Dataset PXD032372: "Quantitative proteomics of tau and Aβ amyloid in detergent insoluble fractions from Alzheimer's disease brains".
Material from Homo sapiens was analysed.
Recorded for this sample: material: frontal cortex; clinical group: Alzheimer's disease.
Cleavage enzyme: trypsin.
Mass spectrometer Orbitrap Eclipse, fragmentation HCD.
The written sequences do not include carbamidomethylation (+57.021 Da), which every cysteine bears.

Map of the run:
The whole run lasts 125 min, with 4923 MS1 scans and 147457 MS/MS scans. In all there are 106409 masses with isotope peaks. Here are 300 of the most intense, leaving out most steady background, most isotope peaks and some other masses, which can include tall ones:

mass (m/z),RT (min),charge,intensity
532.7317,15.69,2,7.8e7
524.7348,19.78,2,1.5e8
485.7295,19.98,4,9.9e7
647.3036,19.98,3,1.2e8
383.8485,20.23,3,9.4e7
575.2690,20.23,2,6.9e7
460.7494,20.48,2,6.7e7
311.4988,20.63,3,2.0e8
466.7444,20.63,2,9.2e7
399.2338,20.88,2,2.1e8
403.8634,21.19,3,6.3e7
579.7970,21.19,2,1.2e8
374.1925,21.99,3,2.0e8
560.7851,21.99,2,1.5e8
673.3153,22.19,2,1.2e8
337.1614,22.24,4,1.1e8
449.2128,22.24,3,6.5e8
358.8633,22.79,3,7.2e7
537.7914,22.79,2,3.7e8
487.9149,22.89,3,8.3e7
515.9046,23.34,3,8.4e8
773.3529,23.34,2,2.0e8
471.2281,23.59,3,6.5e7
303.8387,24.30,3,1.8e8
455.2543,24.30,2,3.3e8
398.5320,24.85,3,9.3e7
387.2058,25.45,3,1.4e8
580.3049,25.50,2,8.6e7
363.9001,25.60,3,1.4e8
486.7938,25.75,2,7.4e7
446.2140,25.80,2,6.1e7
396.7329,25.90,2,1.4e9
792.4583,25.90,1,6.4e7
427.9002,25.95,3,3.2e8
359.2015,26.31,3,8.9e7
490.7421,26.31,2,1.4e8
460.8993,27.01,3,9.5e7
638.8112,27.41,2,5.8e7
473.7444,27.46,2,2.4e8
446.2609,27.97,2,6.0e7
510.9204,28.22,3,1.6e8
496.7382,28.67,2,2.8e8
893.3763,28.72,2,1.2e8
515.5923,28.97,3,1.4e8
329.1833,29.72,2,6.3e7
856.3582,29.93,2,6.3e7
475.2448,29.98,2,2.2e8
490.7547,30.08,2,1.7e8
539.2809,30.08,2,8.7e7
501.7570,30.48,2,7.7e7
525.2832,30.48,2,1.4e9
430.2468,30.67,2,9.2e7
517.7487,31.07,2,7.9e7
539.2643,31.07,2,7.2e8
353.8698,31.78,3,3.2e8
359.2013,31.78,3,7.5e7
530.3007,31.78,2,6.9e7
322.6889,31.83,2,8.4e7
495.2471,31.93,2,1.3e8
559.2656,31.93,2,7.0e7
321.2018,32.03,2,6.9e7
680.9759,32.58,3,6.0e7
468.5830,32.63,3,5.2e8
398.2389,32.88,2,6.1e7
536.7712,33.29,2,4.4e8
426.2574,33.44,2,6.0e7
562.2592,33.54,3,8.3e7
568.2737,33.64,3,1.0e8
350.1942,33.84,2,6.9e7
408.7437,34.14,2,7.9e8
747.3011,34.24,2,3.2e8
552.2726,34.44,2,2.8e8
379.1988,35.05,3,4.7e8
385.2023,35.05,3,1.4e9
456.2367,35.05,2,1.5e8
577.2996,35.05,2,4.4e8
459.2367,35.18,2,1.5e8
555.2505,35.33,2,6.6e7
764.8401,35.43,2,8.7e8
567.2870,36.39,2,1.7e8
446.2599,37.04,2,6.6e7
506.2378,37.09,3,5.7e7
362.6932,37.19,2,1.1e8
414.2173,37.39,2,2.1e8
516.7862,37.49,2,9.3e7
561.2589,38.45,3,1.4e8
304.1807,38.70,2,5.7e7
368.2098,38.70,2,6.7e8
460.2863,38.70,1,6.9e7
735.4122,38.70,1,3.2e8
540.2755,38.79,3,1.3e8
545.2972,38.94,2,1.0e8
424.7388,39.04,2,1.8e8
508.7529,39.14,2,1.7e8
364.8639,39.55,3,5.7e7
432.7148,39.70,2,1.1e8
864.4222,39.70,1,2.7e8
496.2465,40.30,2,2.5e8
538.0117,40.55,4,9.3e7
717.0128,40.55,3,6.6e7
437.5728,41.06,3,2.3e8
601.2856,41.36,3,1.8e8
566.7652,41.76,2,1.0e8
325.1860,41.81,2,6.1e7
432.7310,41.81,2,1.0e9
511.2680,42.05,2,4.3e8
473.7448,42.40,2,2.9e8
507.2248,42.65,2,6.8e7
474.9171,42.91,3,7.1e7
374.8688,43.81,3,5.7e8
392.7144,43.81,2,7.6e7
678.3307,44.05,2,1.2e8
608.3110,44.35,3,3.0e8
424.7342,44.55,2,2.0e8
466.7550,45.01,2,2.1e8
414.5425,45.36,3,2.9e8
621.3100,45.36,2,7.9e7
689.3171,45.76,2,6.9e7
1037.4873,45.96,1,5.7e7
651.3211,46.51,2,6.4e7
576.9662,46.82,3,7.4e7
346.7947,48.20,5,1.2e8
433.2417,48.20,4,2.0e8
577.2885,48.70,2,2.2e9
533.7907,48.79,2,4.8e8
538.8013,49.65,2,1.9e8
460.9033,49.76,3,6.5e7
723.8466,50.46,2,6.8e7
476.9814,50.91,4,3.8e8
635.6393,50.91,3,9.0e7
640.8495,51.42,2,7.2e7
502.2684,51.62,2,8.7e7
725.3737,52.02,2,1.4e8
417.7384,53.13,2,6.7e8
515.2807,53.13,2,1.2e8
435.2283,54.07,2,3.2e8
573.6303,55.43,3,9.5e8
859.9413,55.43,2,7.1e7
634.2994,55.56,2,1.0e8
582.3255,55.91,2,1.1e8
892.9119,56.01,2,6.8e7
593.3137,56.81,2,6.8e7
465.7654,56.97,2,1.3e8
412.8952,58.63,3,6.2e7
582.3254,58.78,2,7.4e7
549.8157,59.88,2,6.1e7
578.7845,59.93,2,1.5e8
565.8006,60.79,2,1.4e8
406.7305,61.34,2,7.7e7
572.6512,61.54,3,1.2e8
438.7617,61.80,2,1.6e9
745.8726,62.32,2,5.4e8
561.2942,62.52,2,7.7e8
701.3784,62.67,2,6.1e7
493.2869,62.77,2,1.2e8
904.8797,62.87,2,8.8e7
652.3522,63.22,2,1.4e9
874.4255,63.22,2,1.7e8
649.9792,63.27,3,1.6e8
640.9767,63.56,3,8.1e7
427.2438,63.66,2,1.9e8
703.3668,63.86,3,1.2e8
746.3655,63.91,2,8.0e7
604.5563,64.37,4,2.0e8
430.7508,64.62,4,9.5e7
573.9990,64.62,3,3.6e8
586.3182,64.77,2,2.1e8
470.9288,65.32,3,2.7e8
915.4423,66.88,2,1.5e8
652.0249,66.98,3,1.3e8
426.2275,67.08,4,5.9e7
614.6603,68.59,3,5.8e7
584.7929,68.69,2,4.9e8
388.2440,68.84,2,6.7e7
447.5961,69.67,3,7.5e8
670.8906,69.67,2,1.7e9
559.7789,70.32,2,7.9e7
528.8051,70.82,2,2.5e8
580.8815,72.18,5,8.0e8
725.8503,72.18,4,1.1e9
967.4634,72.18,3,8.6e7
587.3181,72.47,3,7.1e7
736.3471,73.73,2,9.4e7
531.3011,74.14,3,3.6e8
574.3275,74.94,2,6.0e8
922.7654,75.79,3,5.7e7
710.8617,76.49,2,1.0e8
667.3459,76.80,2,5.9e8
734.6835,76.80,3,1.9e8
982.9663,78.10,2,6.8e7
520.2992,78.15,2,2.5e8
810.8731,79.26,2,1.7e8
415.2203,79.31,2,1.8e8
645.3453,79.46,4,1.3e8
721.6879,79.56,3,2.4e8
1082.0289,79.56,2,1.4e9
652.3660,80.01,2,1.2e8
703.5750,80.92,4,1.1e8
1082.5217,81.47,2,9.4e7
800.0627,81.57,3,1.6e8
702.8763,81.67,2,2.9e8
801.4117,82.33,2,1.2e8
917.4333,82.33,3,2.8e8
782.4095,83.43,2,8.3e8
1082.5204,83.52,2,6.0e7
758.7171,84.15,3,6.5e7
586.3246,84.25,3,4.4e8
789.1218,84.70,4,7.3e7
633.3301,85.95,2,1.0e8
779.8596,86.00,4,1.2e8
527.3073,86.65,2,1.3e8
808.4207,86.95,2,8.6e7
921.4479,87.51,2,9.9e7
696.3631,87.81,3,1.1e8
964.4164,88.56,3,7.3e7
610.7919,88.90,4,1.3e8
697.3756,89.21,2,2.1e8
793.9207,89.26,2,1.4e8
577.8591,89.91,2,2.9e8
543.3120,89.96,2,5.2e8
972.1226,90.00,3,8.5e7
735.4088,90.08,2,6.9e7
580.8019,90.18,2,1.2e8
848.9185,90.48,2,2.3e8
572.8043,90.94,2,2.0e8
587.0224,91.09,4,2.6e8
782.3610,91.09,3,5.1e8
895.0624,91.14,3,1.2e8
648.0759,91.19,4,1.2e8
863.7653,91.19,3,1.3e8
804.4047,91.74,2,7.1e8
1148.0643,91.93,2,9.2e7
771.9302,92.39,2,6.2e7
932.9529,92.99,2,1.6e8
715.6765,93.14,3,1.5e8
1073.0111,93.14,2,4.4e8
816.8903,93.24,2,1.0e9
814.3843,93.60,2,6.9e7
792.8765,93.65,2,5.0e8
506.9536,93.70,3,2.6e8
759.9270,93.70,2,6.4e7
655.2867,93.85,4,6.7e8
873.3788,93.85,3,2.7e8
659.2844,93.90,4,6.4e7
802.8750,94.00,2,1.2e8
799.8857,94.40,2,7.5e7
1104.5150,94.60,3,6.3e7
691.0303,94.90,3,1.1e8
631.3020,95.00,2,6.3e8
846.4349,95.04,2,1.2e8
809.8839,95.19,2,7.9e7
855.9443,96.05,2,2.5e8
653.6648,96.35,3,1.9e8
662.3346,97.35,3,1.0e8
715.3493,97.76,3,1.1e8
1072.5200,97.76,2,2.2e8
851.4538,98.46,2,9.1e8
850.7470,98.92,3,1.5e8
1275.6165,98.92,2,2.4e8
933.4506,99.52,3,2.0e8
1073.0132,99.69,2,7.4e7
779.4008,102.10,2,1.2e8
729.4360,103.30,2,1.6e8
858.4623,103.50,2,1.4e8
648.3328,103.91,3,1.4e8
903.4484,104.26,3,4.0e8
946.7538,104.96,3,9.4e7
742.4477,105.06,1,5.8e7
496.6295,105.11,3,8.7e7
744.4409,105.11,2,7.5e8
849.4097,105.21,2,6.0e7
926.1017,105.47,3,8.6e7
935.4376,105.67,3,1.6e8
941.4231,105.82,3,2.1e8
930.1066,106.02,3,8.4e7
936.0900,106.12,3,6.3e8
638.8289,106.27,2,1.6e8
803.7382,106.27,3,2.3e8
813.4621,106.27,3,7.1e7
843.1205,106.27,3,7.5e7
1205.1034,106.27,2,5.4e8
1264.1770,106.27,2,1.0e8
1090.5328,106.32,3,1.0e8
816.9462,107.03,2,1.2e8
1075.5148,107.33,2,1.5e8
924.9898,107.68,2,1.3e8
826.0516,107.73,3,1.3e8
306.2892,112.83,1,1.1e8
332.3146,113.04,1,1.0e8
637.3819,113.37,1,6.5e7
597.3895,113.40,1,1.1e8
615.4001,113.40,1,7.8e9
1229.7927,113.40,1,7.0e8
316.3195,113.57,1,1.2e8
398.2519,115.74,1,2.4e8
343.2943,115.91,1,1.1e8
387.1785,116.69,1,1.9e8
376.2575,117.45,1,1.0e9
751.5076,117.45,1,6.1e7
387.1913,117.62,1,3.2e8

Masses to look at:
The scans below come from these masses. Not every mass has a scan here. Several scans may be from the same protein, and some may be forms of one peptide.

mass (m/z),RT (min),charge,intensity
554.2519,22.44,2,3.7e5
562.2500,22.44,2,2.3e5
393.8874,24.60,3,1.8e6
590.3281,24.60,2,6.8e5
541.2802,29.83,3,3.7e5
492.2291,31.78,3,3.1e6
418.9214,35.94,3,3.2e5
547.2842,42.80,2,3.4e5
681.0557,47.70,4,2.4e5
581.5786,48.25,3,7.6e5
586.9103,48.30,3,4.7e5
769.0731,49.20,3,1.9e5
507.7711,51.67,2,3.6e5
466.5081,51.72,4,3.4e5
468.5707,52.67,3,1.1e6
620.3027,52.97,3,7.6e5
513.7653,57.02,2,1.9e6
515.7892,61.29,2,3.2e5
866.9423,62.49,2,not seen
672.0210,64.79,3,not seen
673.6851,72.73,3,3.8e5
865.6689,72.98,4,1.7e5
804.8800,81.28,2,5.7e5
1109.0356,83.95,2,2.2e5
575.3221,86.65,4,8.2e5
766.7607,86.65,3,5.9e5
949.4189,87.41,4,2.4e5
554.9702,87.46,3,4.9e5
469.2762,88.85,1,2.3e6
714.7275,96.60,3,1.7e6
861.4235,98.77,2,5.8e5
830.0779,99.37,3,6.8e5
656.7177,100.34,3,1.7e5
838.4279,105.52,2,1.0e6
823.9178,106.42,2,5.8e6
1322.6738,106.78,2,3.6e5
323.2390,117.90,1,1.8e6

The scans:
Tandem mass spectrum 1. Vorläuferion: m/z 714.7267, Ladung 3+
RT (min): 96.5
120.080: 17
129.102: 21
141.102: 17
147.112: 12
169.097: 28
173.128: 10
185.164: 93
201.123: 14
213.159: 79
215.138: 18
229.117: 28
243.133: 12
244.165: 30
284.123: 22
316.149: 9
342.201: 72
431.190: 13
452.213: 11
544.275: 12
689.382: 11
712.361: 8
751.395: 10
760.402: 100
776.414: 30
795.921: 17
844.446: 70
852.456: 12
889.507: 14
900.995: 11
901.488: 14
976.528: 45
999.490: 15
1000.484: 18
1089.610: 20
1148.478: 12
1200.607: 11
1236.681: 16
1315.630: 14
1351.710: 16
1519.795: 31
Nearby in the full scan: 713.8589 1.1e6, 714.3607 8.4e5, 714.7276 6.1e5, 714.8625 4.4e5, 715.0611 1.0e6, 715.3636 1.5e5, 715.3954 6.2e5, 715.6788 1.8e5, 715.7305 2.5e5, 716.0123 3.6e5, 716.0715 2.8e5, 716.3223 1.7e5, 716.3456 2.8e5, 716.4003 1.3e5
Peaks accounted for:
ion	m/z
y1	147.11
y2	244.17
y6	689.38
y7	776.41
y9	976.53
y10	1089.61
y11	1236.68
y12	1351.71
y14	1519.80
y14^2+	760.40
y15^2+	795.92
y16^2+	844.45
y17^2+	901.00
b2	213.16
b3	342.20
y1-18	129.10
y14-18^2+	751.40
a2	185.16
int(PA-28)	141.10
int(PA)	169.10
int(LS-28)	173.13
int(LS)	201.12
int(EL-28)	215.14
int(VE)	229.12
int(EL)	243.13
int(PAD)	284.12
int(PADF)	431.19
int(PAPAD)	452.21
int(PADFL)	544.28
imm(F)	120.08
Peptide call: IVELPAPADFLSLSSETKPK (99%)
Protein: Enhancer of mRNA-decapping protein 4 (EDC4, Q6P2E9)

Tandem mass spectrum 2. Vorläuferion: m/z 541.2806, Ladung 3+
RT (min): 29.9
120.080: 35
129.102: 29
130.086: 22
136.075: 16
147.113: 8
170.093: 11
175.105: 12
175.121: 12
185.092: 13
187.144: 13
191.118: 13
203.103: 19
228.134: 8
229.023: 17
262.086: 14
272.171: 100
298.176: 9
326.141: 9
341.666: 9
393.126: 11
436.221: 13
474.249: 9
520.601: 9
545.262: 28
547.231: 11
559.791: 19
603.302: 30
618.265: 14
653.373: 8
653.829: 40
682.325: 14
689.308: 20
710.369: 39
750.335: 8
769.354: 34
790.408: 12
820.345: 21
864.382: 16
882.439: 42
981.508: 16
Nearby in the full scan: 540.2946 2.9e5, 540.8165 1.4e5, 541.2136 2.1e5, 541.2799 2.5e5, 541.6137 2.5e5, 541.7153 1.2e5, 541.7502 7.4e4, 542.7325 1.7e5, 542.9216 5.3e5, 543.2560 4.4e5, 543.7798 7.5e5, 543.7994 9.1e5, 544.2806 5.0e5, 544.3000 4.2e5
Peaks accounted for:
ion	m/z
y1	175.12
y2	272.17
y5	545.26
y6	682.33
y6^2+	341.67
y7	769.35
y8	882.44
y9	981.51
y10^2+	559.79
y11^2+	603.30
y12^2+	653.83
y12^3+	436.22
y13^2+	710.37
b2	203.10
b2-18	185.09
b3-18	298.18
a2	175.11
Peptide call: TTLTSHVLSHGESPR (99%)
Protein: Muscular LMNA-interacting protein (MLIP, Q5VWP3)
Further peaks fit a co-eluting peptide: NM[+15.9949]MAACDPR (2+), giving b2 262.09, b3 393.13, y4 547.23, y5 618.27, y7 820.35

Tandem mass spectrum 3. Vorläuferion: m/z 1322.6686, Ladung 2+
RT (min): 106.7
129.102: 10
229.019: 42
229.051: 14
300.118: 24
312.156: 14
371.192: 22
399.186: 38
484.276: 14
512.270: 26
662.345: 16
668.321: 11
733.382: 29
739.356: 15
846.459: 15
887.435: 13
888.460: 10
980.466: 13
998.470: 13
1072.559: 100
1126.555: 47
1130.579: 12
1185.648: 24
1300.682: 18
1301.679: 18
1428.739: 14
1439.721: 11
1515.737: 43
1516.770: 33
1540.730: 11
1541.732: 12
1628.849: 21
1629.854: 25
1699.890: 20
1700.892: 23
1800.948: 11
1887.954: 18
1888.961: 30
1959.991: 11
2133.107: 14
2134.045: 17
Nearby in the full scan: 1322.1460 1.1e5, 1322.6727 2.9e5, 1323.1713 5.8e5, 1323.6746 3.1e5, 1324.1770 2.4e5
Peaks accounted for:
ion	m/z
y6	662.35
y7	733.38
y8	846.46
y10	1072.56
y11	1185.65
y12	1300.68
y13	1428.74
y14	1515.74
y15	1628.85
y16	1699.89
y17	1800.95
y18	1887.95
b3	300.12
b4	399.19
b5	512.27
b7-18	668.32
b8-18	739.36
b11-18	998.47
a4	371.19
a5	484.28
int(PDV)	312.16
y12 13C	1301.68
y15 13C	1629.85
y16 13C	1700.89
y18 13C	1888.96
Peptide call: SPDVISSASTALSQDIPEIASEALSR (99%)
Protein: Enhancer of mRNA-decapping protein 4 (EDC4, Q6P2E9)

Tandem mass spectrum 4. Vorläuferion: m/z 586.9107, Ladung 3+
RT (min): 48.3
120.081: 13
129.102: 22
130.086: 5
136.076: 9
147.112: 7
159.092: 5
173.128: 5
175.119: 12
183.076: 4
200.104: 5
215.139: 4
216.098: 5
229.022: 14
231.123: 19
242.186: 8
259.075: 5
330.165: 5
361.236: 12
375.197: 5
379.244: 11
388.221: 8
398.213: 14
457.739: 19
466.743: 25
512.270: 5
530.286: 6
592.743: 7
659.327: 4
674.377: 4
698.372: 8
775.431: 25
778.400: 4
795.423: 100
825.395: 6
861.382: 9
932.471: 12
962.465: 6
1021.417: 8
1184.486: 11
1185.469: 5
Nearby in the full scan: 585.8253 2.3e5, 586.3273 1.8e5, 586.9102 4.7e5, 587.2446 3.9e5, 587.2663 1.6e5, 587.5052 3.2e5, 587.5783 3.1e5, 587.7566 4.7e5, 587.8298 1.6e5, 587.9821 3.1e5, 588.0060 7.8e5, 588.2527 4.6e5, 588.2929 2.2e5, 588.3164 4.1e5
Peaks accounted for:
ion	m/z
y1	175.12
y3	375.20
y5	659.33
y5^2+	330.17
y7	861.38
y8	1021.42
y9	1184.49
y9^2+	592.74
b2	200.10
b2-17	183.08
imm(F)	120.08
imm(Y)	136.08
Peptide call: AQM[+15.9949]EVYCSDFHAER (99%)
Protein: Optineurin (OPTN, Q96CV9)

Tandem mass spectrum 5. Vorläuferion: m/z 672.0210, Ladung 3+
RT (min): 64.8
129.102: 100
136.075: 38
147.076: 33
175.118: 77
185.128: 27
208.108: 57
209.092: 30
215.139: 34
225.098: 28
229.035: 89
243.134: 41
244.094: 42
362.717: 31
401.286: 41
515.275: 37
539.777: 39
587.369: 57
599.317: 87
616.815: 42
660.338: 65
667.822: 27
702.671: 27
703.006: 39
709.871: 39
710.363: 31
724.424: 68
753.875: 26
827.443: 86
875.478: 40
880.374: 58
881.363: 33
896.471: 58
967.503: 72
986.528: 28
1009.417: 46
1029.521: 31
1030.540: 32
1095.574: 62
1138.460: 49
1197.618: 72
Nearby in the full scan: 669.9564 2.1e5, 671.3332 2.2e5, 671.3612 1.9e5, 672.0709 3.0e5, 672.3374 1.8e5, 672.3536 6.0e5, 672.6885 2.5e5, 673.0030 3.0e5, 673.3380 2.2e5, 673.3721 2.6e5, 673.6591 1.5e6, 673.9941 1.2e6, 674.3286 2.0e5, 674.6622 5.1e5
Peaks accounted for:
ion	m/z
y7	827.44
y9	1029.52
y9^2+	515.28
y11	1197.62
y11^2+	599.32
y1-18	129.10
b3-18	244.09
b9-18	896.47
b10-18	967.50
a2	147.08
Peptide call: SSSDLITLPATTPPCPTKK (60%)
Protein: SH3 and PX domain-containing protein 2A (SH3PXD2A, Q5TCZ1), if the peptide is right

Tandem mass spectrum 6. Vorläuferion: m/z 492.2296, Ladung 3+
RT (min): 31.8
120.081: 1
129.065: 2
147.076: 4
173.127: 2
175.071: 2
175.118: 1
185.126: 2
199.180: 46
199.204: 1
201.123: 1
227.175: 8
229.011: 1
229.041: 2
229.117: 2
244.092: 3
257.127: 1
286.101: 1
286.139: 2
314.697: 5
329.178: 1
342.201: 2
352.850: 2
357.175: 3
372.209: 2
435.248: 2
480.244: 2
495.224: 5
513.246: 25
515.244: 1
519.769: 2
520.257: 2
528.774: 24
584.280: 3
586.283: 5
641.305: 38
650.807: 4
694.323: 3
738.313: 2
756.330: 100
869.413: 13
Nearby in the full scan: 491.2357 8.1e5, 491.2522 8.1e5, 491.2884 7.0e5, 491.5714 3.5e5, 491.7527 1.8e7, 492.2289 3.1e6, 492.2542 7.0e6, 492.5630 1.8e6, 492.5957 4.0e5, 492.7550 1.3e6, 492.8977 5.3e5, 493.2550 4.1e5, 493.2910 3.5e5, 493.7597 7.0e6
Peaks accounted for:
ion	m/z
y1	175.12
y5^2+	314.70
y6^2+	372.21
y8^2+	480.24
y9^2+	528.77
y10^2+	586.28
y11^2+	650.81
y12^2+	694.32
b2	175.07
y9-18^2+	519.77
y9-17^2+	520.26
b3-18	286.10
a2	147.08
Peptide call: SSEDPTDDSRLPR (99%)
Protein: Optineurin (OPTN, Q96CV9)

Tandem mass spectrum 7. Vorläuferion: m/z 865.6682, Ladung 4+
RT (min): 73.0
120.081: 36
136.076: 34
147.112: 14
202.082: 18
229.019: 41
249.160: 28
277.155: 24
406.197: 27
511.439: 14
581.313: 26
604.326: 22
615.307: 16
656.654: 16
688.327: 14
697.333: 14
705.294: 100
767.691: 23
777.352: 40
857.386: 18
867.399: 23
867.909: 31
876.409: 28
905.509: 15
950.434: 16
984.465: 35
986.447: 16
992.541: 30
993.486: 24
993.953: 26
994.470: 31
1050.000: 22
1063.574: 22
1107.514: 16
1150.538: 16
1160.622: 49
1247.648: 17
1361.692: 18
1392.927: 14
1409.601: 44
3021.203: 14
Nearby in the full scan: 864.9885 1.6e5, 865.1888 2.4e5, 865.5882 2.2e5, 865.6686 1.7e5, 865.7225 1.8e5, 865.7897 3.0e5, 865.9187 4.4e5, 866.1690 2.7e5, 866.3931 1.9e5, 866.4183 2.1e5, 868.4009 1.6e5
Peaks accounted for:
ion	m/z
y1	147.11
y5	604.33
y8	905.51
y9	992.54
y10	1063.57
y11	1160.62
y12	1247.65
y13	1361.69
b2	202.08
b13^2+	697.33
b14^2+	777.35
b16^2+	876.41
b19^2+	1050.00
b21^2+	1150.54
b28^3+	986.45
b13-18^2+	688.33
b16-18^2+	867.40
imm(F)	120.08
b16-18^2+ 13C	867.91
Peptide call: SNPSHQRPFSPASCPTFSLNSPASSTLTLDQK (90%)
Protein: Muscular LMNA-interacting protein (MLIP, Q5VWP3)

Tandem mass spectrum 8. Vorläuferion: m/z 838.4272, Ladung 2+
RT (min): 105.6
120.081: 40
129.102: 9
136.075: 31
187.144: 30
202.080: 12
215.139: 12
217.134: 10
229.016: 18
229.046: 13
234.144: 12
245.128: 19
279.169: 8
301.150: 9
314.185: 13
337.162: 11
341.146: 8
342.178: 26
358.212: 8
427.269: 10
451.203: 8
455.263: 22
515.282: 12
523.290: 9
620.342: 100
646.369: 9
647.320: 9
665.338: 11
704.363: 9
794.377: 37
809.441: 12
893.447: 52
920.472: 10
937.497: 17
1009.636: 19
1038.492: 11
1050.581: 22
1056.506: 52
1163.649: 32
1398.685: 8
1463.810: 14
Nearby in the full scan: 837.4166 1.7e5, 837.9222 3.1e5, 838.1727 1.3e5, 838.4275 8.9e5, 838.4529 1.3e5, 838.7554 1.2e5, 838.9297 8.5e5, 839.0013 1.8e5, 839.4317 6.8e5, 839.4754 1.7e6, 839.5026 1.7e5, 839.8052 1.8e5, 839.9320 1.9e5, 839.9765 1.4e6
Peaks accounted for:
ion	m/z
y2	279.17
y4	523.29
y5	620.34
b3	337.16
b4	451.20
b6	665.34
b7	794.38
b8	893.45
b9	1056.51
b6-18	647.32
b9-18	1038.49
int(TL-28)	187.14
int(TL)	215.14
int(PF-28)	217.13
int(PF)	245.13
int(PPF)	342.18
int(PFL)	358.21
int(PPFL)	455.26
imm(F)	120.08
imm(Y)	136.08
Peptide call: AHQNTLEVYPPFLF (99%)
Protein: Glutathione S-transferase 3, mitochondrial (MGST3, O14880)

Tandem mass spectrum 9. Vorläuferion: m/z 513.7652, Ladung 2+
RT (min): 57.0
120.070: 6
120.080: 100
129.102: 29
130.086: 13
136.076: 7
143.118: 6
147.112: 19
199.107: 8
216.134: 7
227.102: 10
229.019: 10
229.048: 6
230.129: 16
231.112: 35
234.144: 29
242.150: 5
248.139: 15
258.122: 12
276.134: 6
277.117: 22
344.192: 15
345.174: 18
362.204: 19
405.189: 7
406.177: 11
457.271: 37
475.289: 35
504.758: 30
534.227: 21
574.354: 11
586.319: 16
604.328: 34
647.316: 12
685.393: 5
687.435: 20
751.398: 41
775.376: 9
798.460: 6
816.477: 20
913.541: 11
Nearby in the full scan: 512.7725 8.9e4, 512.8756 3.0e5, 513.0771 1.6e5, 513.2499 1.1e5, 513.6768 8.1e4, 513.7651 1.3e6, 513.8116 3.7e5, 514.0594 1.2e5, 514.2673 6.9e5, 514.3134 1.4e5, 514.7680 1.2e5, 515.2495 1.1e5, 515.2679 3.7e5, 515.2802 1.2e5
Peaks accounted for:
ion	m/z
y1	147.11
y2	234.14
y3	362.20
y4	475.29
y5	604.33
y6	751.40
b2	276.13
y1-18	129.10
y1-17	130.09
y2-18	216.13
y3-18	344.19
y3-17	345.17
y4-18	457.27
y5-18	586.32
b2-18	258.12
b3-18	405.19
b3-17	406.18
b4-18	534.23
b5-18	647.32
b6-18	775.38
a2	248.14
parent-18^2+	504.76
int(IQ)	242.15
int(FE)	277.12
imm(F)	120.08
Peptide call: QFFEIQSK (99%)
Protein: Optineurin (OPTN, Q96CV9)

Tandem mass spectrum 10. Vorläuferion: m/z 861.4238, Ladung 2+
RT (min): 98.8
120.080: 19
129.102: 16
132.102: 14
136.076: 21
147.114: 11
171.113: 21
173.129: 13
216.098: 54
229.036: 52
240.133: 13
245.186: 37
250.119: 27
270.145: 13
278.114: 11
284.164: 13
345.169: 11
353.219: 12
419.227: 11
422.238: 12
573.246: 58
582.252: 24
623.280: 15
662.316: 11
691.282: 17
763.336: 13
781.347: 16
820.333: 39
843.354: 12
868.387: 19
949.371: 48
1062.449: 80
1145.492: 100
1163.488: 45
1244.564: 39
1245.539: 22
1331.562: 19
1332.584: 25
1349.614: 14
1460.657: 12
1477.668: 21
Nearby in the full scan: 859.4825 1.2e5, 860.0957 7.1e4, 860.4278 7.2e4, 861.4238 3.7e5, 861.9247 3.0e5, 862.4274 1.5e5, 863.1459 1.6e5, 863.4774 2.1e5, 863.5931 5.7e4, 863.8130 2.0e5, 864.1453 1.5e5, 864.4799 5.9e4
Peaks accounted for:
ion	m/z
y1	132.10
y2	245.19
b2	278.11
b5	691.28
b6	820.33
b7	949.37
b8	1062.45
b9	1163.49
b9^2+	582.25
b11	1349.61
b12	1477.67
b9-18	1145.49
b9-18^2+	573.25
b10-18	1244.56
b10-17	1245.54
b10-17^2+	623.28
b11-17	1332.58
a2	250.12
int(SQ)	216.10
imm(F)	120.08
imm(Y)	136.08
Peptide call: NYFEHEELTVSQLL (99%)
Protein: Optineurin (OPTN, Q96CV9)

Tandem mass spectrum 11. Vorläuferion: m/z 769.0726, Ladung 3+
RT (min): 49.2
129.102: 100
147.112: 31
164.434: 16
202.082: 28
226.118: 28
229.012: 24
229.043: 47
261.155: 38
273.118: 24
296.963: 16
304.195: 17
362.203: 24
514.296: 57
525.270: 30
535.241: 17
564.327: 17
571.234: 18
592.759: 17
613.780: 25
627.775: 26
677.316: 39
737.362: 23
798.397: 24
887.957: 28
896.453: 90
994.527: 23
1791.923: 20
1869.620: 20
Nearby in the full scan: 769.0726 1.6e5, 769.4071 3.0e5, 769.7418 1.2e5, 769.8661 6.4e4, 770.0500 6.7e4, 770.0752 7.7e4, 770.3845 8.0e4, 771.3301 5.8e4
Peaks accounted for:
ion	m/z
y1	147.11
y2	261.16
y3	362.20
y4	525.27
y8	994.53
y15	1791.92
y15^2+	896.45
b5	514.30
y1-18	129.10
y15-17^2+	887.96
b2-17	226.12
int(NS)	202.08
int(NSA)	273.12
Peptide call: KNSAIPSELNEKQELVYTNK (90%)
Protein: Optineurin (OPTN, Q96CV9)

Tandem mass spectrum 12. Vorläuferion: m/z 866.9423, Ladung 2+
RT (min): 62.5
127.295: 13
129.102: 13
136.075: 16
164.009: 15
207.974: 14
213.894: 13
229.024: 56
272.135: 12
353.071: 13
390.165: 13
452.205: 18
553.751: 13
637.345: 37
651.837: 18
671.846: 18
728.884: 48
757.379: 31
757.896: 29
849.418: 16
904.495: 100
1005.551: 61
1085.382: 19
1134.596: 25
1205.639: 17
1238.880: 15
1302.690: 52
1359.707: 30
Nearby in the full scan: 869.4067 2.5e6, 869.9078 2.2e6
Peaks accounted for:
ion	m/z
y7	637.35
y10	904.50
y11	1005.55
y12	1134.60
y13	1205.64
y14	1302.69
y14^2+	651.84
y15	1359.71
y16^2+	728.88
y15-17^2+	671.85
Peptide call: AFGPGPAETPAVGPGPGPR via the M+1 peak (99%)
Protein: Protein TAMALIN (TAMALIN, Q7Z6J2)

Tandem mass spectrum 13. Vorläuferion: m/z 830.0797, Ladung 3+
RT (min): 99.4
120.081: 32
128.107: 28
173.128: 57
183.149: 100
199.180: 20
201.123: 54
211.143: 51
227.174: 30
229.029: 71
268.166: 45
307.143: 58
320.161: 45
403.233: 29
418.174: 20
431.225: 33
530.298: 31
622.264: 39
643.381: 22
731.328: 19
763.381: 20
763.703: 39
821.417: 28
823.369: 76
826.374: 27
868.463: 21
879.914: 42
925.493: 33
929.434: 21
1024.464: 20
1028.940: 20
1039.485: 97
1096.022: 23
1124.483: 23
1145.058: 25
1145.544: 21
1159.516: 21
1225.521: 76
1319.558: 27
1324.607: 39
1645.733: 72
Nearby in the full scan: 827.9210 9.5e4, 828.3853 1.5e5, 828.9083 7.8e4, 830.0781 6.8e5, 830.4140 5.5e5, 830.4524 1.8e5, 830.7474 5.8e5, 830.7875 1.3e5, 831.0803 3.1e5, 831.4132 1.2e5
Peaks accounted for:
ion	m/z
y2	307.14
y4	622.26
y8	1124.48
y9	1225.52
y10	1324.61
y11^2+	731.33
y13	1645.73
y13^2+	823.37
y14^2+	879.91
y15^2+	929.43
y17^2+	1039.49
y18^2+	1096.02
b2	201.12
y3-18	418.17
a2	173.13
int(PL-28)	183.15
int(PL)	211.14
int(PLG)	268.17
int(GYV)	320.16
int(PLGY)	431.23
int(PLGYV)	530.30
int(PLGYVL)	643.38
Peptide call: VTPLGYVLPSHVTEEMLWECK (99%)
Protein: Transcriptional regulator QRICH1 (QRICH1, Q2TAL8)

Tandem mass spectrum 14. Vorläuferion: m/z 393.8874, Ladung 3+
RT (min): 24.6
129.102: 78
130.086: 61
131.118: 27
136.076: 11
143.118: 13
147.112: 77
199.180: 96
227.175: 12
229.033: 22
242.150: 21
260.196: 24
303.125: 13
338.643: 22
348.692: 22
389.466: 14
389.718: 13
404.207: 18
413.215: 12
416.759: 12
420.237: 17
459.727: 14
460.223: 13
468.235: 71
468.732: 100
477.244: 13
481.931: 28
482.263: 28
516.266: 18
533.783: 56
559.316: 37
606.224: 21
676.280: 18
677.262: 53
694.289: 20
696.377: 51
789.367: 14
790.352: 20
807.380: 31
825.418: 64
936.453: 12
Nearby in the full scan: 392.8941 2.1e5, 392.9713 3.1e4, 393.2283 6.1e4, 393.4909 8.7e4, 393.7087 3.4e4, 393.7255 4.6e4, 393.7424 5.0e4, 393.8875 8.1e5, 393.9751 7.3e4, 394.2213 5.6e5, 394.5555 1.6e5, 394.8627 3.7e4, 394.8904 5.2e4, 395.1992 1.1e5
Peaks accounted for:
ion	m/z
y1	147.11
y2	260.20
y5	559.32
y6	696.38
y6^2+	348.69
y7	825.42
y7^2+	413.22
y8^2+	477.24
y9^2+	533.78
b2	227.18
y1-18	129.10
y1-17	130.09
y7-18^2+	404.21
y8-17	936.45
y8-18^2+	468.24
y8-17^2+	468.73
a2	199.18
int(LQ)	242.15
Peptide call: LLQEHNNALK (99%)
Protein: Optineurin (OPTN, Q96CV9)

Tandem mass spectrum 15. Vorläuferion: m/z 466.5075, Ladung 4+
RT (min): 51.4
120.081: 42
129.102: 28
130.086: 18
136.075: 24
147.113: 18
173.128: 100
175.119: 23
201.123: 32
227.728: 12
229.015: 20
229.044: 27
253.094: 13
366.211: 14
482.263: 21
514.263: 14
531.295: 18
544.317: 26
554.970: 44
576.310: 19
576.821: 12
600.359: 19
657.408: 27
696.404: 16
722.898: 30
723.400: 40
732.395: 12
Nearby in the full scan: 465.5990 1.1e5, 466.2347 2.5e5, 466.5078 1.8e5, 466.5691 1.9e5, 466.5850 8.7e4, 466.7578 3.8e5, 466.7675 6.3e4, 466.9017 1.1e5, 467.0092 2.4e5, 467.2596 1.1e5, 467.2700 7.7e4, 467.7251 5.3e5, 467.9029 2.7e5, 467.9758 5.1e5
Peaks accounted for:
ion	m/z
y1	175.12
y4	544.32
y5	657.41
y9^2+	576.31
y11^2+	722.90
y11^3+	482.26
y12^3+	531.30
y13^3+	554.97
b2	201.12
a2	173.13
imm(F)	120.08
imm(Y)	136.08
y11^2+ 13C	723.40
Peptide call: SLAFHRPPYHLLQQR (90%)
Protein: Enhancer of mRNA-decapping protein 4 (EDC4, Q6P2E9)

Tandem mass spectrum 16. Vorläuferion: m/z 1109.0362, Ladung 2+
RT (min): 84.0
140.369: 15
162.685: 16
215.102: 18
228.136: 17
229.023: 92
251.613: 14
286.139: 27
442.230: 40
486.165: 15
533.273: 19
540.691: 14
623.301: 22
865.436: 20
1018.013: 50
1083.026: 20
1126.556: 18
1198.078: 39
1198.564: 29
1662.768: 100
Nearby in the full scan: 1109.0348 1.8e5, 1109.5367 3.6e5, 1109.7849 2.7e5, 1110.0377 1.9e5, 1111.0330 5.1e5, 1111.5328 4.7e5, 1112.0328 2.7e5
Peaks accounted for:
ion	m/z
y5	533.27
y15	1662.77
b2	228.14
b4	442.23
Peptide call: INVDIPEEANQNLSFGATER (60%)
Protein: Leucine-rich repeat-containing protein 40 (LRRC40, Q9H9A6), if the peptide is right

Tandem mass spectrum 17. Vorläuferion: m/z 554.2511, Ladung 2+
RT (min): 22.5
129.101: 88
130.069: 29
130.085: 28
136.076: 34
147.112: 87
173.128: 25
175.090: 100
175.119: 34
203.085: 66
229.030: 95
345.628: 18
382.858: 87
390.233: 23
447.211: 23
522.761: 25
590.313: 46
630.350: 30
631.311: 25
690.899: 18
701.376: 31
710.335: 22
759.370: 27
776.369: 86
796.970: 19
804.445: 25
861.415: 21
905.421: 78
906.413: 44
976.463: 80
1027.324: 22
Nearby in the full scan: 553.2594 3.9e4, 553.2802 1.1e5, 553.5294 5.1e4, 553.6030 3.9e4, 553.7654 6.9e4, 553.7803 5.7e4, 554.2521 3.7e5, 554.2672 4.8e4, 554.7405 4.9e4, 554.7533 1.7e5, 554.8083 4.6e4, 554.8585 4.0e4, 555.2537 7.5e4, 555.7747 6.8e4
Peaks accounted for:
ion	m/z
y1	147.11
y4	390.23
y6	590.31
y8	776.37
y9	905.42
y10	976.46
b2	203.09
y1-18	129.10
y1-17	130.09
a2	175.09
Peptide call: MAEGEAEGSVK (99%)
Protein: Optineurin (OPTN, Q96CV9)

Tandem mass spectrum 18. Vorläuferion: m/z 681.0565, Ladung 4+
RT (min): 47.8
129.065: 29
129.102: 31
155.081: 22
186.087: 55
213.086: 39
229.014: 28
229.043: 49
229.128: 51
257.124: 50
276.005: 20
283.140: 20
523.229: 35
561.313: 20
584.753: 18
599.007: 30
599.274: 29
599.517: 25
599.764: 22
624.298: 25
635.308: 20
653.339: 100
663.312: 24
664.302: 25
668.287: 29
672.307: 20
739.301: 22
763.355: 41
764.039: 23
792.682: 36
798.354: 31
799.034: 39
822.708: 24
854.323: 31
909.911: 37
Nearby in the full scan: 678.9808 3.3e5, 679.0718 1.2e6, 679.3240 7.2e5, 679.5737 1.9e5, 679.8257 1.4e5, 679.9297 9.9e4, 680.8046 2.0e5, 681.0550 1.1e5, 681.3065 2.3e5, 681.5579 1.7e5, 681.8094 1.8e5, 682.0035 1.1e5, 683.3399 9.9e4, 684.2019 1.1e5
Peaks accounted for: no ion series assigned
Peptide call: unknown

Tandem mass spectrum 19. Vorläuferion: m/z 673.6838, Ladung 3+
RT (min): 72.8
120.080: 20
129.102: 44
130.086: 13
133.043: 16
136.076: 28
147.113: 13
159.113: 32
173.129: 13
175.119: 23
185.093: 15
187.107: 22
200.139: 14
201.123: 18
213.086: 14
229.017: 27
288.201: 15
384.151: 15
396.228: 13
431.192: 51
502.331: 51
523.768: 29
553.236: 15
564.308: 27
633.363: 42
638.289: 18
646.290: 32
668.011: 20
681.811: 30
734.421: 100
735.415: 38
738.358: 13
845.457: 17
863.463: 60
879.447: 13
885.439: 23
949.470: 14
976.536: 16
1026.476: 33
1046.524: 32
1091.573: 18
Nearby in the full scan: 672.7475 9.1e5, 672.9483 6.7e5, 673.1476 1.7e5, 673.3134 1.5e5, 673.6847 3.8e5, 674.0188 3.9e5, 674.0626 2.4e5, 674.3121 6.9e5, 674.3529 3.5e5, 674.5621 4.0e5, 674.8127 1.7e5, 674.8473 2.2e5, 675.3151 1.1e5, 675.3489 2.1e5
Peaks accounted for:
ion	m/z
y1	175.12
y2	288.20
y4	502.33
y5	633.36
y6	734.42
y7	863.46
y8	976.54
y9	1091.57
y7-18	845.46
b2-17	213.09
b4-18	396.23
b9-17	1026.48
parent-17^3+	668.01
int(AK)	200.14
Peptide call: QTIAKQEEDLETMTILR (99%)
Protein: Optineurin (OPTN, Q96CV9)

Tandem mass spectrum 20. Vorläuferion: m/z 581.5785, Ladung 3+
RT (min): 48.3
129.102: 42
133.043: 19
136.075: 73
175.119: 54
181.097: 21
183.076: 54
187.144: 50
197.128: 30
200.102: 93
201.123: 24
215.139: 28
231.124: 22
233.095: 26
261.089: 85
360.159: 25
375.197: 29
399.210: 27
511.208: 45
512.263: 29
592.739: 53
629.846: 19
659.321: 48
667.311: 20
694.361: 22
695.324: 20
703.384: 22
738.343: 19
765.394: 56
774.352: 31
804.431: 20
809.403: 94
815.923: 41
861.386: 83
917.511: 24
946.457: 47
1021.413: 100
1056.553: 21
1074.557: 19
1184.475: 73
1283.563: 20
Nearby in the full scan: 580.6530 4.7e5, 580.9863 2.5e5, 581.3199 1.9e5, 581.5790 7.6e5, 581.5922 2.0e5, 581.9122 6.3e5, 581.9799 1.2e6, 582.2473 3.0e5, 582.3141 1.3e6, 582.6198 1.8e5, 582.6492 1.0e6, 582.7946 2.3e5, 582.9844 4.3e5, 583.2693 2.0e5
Relative to scan 4, this peptide measures about 16.00 Da lighter. The peaks in common include scan 4's b2, y1, y3, y5, y7, y8, y9 and y9^2+.
Peaks accounted for:
ion	m/z
y1	175.12
y3	375.20
y4	512.26
y5	659.32
y6	774.35
y7	861.39
y8	1021.41
y8^2+	511.21
y9	1184.48
y9^2+	592.74
y10	1283.56
b2	200.10
b2-17	183.08
int(ME-28)	233.10
int(ME)	261.09
int(MEV)	360.16
imm(C(cam))	133.04
imm(Y)	136.08
Peptide call: AQMEVYCSDFHAER (99%)
Protein: Optineurin (OPTN, Q96CV9)

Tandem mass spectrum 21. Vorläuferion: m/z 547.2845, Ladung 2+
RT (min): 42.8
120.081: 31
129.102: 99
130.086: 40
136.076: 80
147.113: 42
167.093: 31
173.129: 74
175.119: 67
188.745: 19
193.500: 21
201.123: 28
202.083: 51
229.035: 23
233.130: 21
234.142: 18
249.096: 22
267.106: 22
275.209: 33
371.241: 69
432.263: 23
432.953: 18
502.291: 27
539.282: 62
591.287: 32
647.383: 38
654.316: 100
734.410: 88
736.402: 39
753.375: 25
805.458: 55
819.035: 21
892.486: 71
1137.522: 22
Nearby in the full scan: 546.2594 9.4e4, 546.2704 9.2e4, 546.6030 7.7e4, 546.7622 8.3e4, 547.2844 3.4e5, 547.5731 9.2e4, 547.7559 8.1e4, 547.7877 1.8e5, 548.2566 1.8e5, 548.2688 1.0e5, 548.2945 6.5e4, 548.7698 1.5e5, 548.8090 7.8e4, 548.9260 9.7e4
Peaks accounted for:
ion	m/z
y1	175.12
y3	371.24
y5	647.38
y7	805.46
y8	892.49
b2	202.08
imm(Y)	136.08
Peptide call: SNSASYIPVR (99%)
Protein: Muscular LMNA-interacting protein (MLIP, Q5VWP3)

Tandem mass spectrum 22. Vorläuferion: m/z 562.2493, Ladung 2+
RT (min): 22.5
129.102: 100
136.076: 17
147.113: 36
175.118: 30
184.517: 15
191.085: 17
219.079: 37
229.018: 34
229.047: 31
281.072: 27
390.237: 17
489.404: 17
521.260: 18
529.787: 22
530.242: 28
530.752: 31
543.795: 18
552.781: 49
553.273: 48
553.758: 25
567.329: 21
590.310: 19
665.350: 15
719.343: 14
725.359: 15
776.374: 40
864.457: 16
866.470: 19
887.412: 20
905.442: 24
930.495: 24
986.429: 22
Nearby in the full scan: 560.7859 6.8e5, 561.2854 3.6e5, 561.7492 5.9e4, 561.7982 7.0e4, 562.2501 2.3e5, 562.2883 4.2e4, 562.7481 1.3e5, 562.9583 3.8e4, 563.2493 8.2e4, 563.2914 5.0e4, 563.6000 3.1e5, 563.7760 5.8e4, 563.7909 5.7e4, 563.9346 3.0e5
Relative to scan 17, the neutral mass is about 16.00 Da heavier. The peaks in common include scan 17's y1, y4, y6 and y8. Shifted by that mass: scan 17's b2 to 219.08.
Peaks accounted for:
ion	m/z
y1	147.11
y4	390.24
y6	590.31
y8	776.37
b2	219.08
y1-18	129.10
y9-18	887.41
a2	191.09
Peptide call: M[+15.9949]AEGEAEGSVK (99%)
Protein: Optineurin (OPTN, Q96CV9)

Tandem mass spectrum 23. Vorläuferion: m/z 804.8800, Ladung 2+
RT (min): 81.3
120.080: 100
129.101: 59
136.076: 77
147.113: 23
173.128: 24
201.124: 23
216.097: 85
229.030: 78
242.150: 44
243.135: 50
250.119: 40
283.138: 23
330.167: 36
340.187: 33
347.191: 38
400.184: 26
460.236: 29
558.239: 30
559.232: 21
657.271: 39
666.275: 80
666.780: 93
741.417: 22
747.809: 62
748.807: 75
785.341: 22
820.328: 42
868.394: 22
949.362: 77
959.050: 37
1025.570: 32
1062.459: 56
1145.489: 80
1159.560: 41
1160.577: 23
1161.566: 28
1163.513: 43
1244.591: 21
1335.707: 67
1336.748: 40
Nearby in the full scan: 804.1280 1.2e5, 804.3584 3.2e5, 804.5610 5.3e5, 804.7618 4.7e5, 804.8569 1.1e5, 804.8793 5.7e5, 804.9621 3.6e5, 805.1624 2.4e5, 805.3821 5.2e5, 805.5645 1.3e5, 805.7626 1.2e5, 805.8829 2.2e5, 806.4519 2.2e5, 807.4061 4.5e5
Against scan 10, this peptide measures about 113.09 Da lighter. Shared peaks include that scan's b6, b7, b8 and b9.
Peaks accounted for:
ion	m/z
y3	347.19
b6	820.33
b7	949.36
b8	1062.46
b9	1163.51
y2-18	242.15
y2-17	243.14
y3-17	330.17
b9-18	1145.49
b11-17^2+	666.78
a2	250.12
imm(F)	120.08
imm(Y)	136.08
Peptide call: NYFEHEELTVSQL (90%)
Protein: Optineurin (OPTN, Q96CV9)

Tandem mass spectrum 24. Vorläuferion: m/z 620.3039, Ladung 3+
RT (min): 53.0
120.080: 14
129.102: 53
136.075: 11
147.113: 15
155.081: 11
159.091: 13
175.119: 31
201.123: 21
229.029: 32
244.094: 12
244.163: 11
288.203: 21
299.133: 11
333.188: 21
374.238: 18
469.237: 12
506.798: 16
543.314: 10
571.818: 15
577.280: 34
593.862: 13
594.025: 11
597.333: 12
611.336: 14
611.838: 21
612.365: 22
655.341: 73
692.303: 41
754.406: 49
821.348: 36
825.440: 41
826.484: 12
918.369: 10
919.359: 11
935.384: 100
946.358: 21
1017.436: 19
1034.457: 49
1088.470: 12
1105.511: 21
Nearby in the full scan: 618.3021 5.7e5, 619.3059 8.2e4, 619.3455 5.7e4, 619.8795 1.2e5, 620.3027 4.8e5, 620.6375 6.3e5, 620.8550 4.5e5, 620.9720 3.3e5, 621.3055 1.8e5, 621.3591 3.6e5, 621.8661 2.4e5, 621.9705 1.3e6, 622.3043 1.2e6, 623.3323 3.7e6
Peaks accounted for:
ion	m/z
y1	175.12
y2	288.20
y4	577.28
y5	692.30
y6	821.35
y7	935.38
y8	1034.46
y9	1105.51
b6	655.34
b7	754.41
b8	825.44
y7-17	918.37
y8-17	1017.44
y9-17	1088.47
a2	201.12
int(NE)	244.09
int(PSN)	299.13
int(PSNVA)	469.24
Peptide call: DLKPSNVAVNEDCELR (99%)
Protein: Mitogen-activated protein kinase 11 (MAPK11, Q15759)

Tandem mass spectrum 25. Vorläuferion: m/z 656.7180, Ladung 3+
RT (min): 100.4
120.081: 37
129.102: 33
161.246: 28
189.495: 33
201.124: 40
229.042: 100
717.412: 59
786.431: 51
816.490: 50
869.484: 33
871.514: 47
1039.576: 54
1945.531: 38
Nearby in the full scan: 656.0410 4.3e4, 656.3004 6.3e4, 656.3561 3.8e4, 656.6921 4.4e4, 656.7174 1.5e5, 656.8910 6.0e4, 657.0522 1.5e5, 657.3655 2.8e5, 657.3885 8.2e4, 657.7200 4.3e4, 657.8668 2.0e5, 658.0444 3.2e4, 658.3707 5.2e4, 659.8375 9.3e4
Peaks accounted for:
ion	m/z
y6	717.41
y7	816.49
b8	869.48
b10	1039.58
y1-18	129.10
Peptide call: LQAEKADLLGIVSELQLK (60%)
Protein: Optineurin (OPTN, Q96CV9), if the peptide is right

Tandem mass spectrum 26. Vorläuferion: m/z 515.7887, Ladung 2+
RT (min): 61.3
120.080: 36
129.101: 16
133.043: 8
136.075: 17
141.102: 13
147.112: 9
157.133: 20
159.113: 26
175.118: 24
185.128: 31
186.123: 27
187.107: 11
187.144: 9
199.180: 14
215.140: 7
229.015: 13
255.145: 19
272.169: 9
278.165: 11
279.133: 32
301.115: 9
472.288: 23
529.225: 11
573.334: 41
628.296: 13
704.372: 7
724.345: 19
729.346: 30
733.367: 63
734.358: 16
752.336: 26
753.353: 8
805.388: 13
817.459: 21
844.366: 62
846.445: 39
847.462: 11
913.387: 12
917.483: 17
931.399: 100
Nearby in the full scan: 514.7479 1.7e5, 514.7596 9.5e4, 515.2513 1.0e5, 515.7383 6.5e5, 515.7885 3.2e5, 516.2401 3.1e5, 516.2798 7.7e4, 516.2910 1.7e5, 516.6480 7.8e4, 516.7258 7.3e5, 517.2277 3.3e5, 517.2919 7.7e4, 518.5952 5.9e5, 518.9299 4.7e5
Peaks accounted for:
ion	m/z
y1	175.12
y4	472.29
y5	573.33
y6	733.37
y7	846.45
y8	917.48
b2	185.13
y5-18^2+	278.17
a2	157.13
imm(C(cam))	133.04
Peptide call: LALCTPLSR (99%)
Protein: Islet cell autoantigen 1-like protein (ICA1L, Q8NDH6)

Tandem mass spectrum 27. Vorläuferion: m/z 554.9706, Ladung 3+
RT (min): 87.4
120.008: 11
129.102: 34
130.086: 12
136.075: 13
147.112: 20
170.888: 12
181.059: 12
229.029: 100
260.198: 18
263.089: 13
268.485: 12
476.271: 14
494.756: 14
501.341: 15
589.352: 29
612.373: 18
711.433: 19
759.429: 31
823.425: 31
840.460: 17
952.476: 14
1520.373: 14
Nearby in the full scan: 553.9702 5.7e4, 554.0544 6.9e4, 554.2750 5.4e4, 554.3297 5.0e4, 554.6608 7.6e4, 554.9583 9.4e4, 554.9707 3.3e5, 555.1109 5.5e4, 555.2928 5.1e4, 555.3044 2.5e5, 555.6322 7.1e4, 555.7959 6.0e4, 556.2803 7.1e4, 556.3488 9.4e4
Peaks accounted for:
ion	m/z
y1	147.11
y2	260.20
y4	476.27
y5	589.35
y7	823.43
y8	952.48
b5	612.37
b6	711.43
y1-18	129.10
y1-17	130.09
y7-64	759.43
Peptide call: KLELQVESM[+15.9949]LSEIK (99%)
Protein: Optineurin (OPTN, Q96CV9)

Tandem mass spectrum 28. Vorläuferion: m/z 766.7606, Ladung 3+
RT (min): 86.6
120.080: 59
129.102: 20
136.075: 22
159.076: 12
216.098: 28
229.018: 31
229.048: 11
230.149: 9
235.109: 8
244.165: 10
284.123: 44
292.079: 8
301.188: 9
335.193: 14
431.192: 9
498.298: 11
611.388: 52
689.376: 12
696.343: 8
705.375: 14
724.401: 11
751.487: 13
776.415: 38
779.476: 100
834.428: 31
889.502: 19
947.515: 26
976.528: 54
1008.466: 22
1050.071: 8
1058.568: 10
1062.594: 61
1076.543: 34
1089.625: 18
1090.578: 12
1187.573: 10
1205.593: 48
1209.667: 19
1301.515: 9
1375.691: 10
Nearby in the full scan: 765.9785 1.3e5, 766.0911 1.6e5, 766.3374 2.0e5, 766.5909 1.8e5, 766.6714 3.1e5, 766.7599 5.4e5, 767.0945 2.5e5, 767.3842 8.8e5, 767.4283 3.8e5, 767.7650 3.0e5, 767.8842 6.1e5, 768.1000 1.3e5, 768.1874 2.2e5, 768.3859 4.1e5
Relative to scan 1, the neutral mass is about 156.10 Da heavier. The peaks in common include scan 1's y2, y6, y7, y9 and y10. Moved by the same mass: that scan's b3 to 498.30 (b4 here).
Peaks accounted for:
ion	m/z
y2	244.17
y6	689.38
y7	776.42
y8	889.50
y9	976.53
y10	1089.63
b4	498.30
b5	611.39
b7	779.48
b10	1062.59
b11	1209.67
y1-18	129.10
a7	751.49
int(TK)	230.15
int(PAD)	284.12
int(PADF)	431.19
imm(F)	120.08
Peptide call: RIVELPAPADFLSLSSETKPK (99%)
Protein: Enhancer of mRNA-decapping protein 4 (EDC4, Q6P2E9)
Further peaks fit a co-eluting peptide: SAGLEEIEQELTSK (2+), giving b2 159.08, b3 216.10, y3 335.19, y6 705.38, y9 1076.54, y10 1205.59, y12 1375.69

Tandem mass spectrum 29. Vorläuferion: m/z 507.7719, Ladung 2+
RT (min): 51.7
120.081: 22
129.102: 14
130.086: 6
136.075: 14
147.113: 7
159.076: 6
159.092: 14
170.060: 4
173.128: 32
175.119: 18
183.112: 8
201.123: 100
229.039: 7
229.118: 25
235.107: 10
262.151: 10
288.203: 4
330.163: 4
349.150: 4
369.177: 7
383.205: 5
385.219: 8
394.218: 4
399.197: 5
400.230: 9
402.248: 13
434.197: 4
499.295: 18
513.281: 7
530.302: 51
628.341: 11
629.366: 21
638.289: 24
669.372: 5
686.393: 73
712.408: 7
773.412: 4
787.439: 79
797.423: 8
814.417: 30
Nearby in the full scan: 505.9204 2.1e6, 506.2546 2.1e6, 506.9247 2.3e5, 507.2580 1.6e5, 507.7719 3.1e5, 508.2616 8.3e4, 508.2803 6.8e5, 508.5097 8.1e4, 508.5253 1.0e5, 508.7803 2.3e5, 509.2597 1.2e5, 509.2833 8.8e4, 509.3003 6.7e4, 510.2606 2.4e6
Peaks accounted for:
ion	m/z
y1	175.12
y3	400.23
y4	499.30
y5	628.34
y6	814.42
b2	201.12
y3-17	383.21
y6-17^2+	399.20
b2-18	183.11
a2	173.13
imm(W)	159.09
Peptide call: TVWEVPQR (99%)
Protein: Mitogen-activated protein kinase 11 (MAPK11, Q15759)

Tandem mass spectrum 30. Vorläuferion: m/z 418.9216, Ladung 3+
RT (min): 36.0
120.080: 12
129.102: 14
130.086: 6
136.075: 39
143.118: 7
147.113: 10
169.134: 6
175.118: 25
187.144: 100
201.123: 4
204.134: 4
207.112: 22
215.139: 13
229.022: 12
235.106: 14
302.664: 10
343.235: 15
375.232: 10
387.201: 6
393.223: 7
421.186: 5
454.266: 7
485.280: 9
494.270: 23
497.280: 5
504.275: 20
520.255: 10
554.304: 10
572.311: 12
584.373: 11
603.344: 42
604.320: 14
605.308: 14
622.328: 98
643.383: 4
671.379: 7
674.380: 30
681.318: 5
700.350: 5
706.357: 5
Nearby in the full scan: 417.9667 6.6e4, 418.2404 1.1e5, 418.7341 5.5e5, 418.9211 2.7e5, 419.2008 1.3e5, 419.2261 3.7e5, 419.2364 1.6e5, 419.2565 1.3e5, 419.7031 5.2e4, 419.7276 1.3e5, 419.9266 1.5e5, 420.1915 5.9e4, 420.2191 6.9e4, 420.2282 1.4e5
Peaks accounted for:
ion	m/z
y1	147.11
y3	343.24
y5	584.37
b5	485.28
b6	572.31
b7	671.38
y1-18	129.10
y1-17	130.09
y4-17	454.27
b2-17^2+	120.08
b6-18	554.30
a7	643.38
Peptide call: RVGTASVLQPVK (90%)
Protein: Transcriptional regulator QRICH1 (QRICH1, Q2TAL8)
Further peaks fit a co-eluting peptide: YAVESIR (2+), giving y1 175.12, b2 235.11, y3 375.23, y4 504.28, y5 603.34, y6 674.38

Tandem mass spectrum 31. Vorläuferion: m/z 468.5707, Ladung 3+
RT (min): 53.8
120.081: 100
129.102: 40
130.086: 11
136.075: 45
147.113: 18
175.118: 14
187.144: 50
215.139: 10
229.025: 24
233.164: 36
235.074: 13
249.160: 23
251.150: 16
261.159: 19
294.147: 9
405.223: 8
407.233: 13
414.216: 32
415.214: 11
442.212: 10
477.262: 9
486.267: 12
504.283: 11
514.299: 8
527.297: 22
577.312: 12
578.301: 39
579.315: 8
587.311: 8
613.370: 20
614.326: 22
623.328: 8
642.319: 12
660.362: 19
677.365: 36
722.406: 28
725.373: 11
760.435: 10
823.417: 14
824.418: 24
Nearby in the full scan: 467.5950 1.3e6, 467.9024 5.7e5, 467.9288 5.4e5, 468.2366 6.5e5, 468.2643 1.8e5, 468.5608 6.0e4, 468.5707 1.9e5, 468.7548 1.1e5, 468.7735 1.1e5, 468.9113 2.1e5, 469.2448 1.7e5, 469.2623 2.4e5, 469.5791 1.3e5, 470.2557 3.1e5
Peaks accounted for: no ion series assigned
Peptide call: unassigned

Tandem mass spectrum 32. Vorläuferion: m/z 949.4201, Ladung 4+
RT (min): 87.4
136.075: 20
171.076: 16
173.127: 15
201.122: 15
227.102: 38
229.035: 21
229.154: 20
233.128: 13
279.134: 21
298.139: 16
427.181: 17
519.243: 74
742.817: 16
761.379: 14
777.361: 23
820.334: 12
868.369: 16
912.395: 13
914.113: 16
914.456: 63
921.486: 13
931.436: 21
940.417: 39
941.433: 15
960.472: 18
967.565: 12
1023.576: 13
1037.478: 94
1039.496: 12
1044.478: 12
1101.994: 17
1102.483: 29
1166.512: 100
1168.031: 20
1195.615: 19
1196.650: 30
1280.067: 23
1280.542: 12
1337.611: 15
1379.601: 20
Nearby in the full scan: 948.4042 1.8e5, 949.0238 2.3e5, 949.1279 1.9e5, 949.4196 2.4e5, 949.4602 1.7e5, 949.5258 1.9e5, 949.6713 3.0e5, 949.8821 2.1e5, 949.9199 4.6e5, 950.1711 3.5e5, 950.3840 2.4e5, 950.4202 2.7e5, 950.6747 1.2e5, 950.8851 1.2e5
Peaks accounted for:
ion	m/z
y7	777.36
y8	940.42
y9	1037.48
y9^2+	519.24
y10	1166.51
b10	921.49
b17^2+	931.44
b19^2+	1044.48
b20^2+	1101.99
b25^2+	1379.60
y2-17	201.12
int(PE)	227.10
int(PEA)	298.14
int(EPEA)	427.18
imm(Y)	136.08
Peptide call: VSAAEALAHAYFSQYHDPEDEPEAEPYDESVEAK (60%)
Protein: Mitogen-activated protein kinase 11 (MAPK11, Q15759), if the peptide is right

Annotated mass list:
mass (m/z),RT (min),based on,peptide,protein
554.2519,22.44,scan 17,MAEGEAEGSVK,OPTN
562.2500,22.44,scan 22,M[+15.9949]AEGEAEGSVK,OPTN
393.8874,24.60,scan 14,LLQEHNNALK,OPTN
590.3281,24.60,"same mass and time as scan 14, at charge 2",LLQEHNNALK,OPTN
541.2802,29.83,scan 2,TTLTSHVLSHGESPR,MLIP
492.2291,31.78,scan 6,SSEDPTDDSRLPR,OPTN
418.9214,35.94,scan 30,RVGTASVLQPVK,QRICH1
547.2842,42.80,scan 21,SNSASYIPVR,MLIP
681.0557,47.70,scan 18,unlabelled,-
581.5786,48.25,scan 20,AQMEVYCSDFHAER,OPTN
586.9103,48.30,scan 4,AQM[+15.9949]EVYCSDFHAER,OPTN
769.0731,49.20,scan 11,KNSAIPSELNEKQELVYTNK,OPTN
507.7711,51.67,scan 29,TVWEVPQR,MAPK11
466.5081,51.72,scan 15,SLAFHRPPYHLLQQR,EDC4
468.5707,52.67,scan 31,unlabelled,-
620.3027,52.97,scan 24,DLKPSNVAVNEDCELR,MAPK11
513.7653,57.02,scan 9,QFFEIQSK,OPTN
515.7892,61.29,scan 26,LALCTPLSR,ICA1L
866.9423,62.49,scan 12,AFGPGPAETPAVGPGPGPR via the M+1 peak,TAMALIN
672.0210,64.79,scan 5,SSSDLITLPATTPPCPTKK (uncertain),"SH3PXD2A, if the peptide is right"
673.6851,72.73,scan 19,QTIAKQEEDLETMTILR,OPTN
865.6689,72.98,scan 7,SNPSHQRPFSPASCPTFSLNSPASSTLTLDQK,MLIP
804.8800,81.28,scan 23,NYFEHEELTVSQL,OPTN
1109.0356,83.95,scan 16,INVDIPEEANQNLSFGATER (uncertain),"LRRC40, if the peptide is right"
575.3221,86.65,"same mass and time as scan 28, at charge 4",RIVELPAPADFLSLSSETKPK,EDC4
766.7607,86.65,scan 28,RIVELPAPADFLSLSSETKPK,EDC4
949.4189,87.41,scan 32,VSAAEALAHAYFSQYHDPEDEPEAEPYDESVEAK (uncertain),"MAPK11, if the peptide is right"
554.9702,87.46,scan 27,KLELQVESM[+15.9949]LSEIK,OPTN
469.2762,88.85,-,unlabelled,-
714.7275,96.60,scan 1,IVELPAPADFLSLSSETKPK,EDC4
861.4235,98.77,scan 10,NYFEHEELTVSQLL,OPTN
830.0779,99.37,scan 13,VTPLGYVLPSHVTEEMLWECK,QRICH1
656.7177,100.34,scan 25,LQAEKADLLGIVSELQLK (uncertain),"OPTN, if the peptide is right"
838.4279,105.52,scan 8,AHQNTLEVYPPFLF,MGST3
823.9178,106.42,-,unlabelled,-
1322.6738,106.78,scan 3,SPDVISSASTALSQDIPEIASEALSR,EDC4
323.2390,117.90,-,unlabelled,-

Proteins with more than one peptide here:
- Scans 1, 3, 15 and 28: 4 peptides of Enhancer of mRNA-decapping protein 4 (EDC4, Q6P2E9). These scans cover residues 571-591, 729-754 and 855-869 of its 1401 residues.
- Scans 2, 7 and 21: 3 peptides of Muscular LMNA-interacting protein (MLIP, Q5VWP3). These scans cover residues 330-344, 358-367 and 423-454 of its 993 residues.
- Scans 4, 6, 9, 10, 11, 14, 17, 19, 20, 22, 23 and 27: 10 peptides of Optineurin (OPTN, Q96CV9). These scans cover residues 84-91, 121-133, 183-193, 224-237, 340-373, 396-405 and 449-479 of its 577 residues. Scan 25 may belong here too.
- Scans 13 and 30: 2 peptides of Transcriptional regulator QRICH1 (QRICH1, Q2TAL8). These scans cover residues 235-246 and 592-612 of its 776 residues.
- Scans 24 and 29: 2 peptides of Mitogen-activated protein kinase 11 (MAPK11, Q15759). These scans cover residues 16-23 and 150-165 of its 364 residues. Scan 32 may belong here too.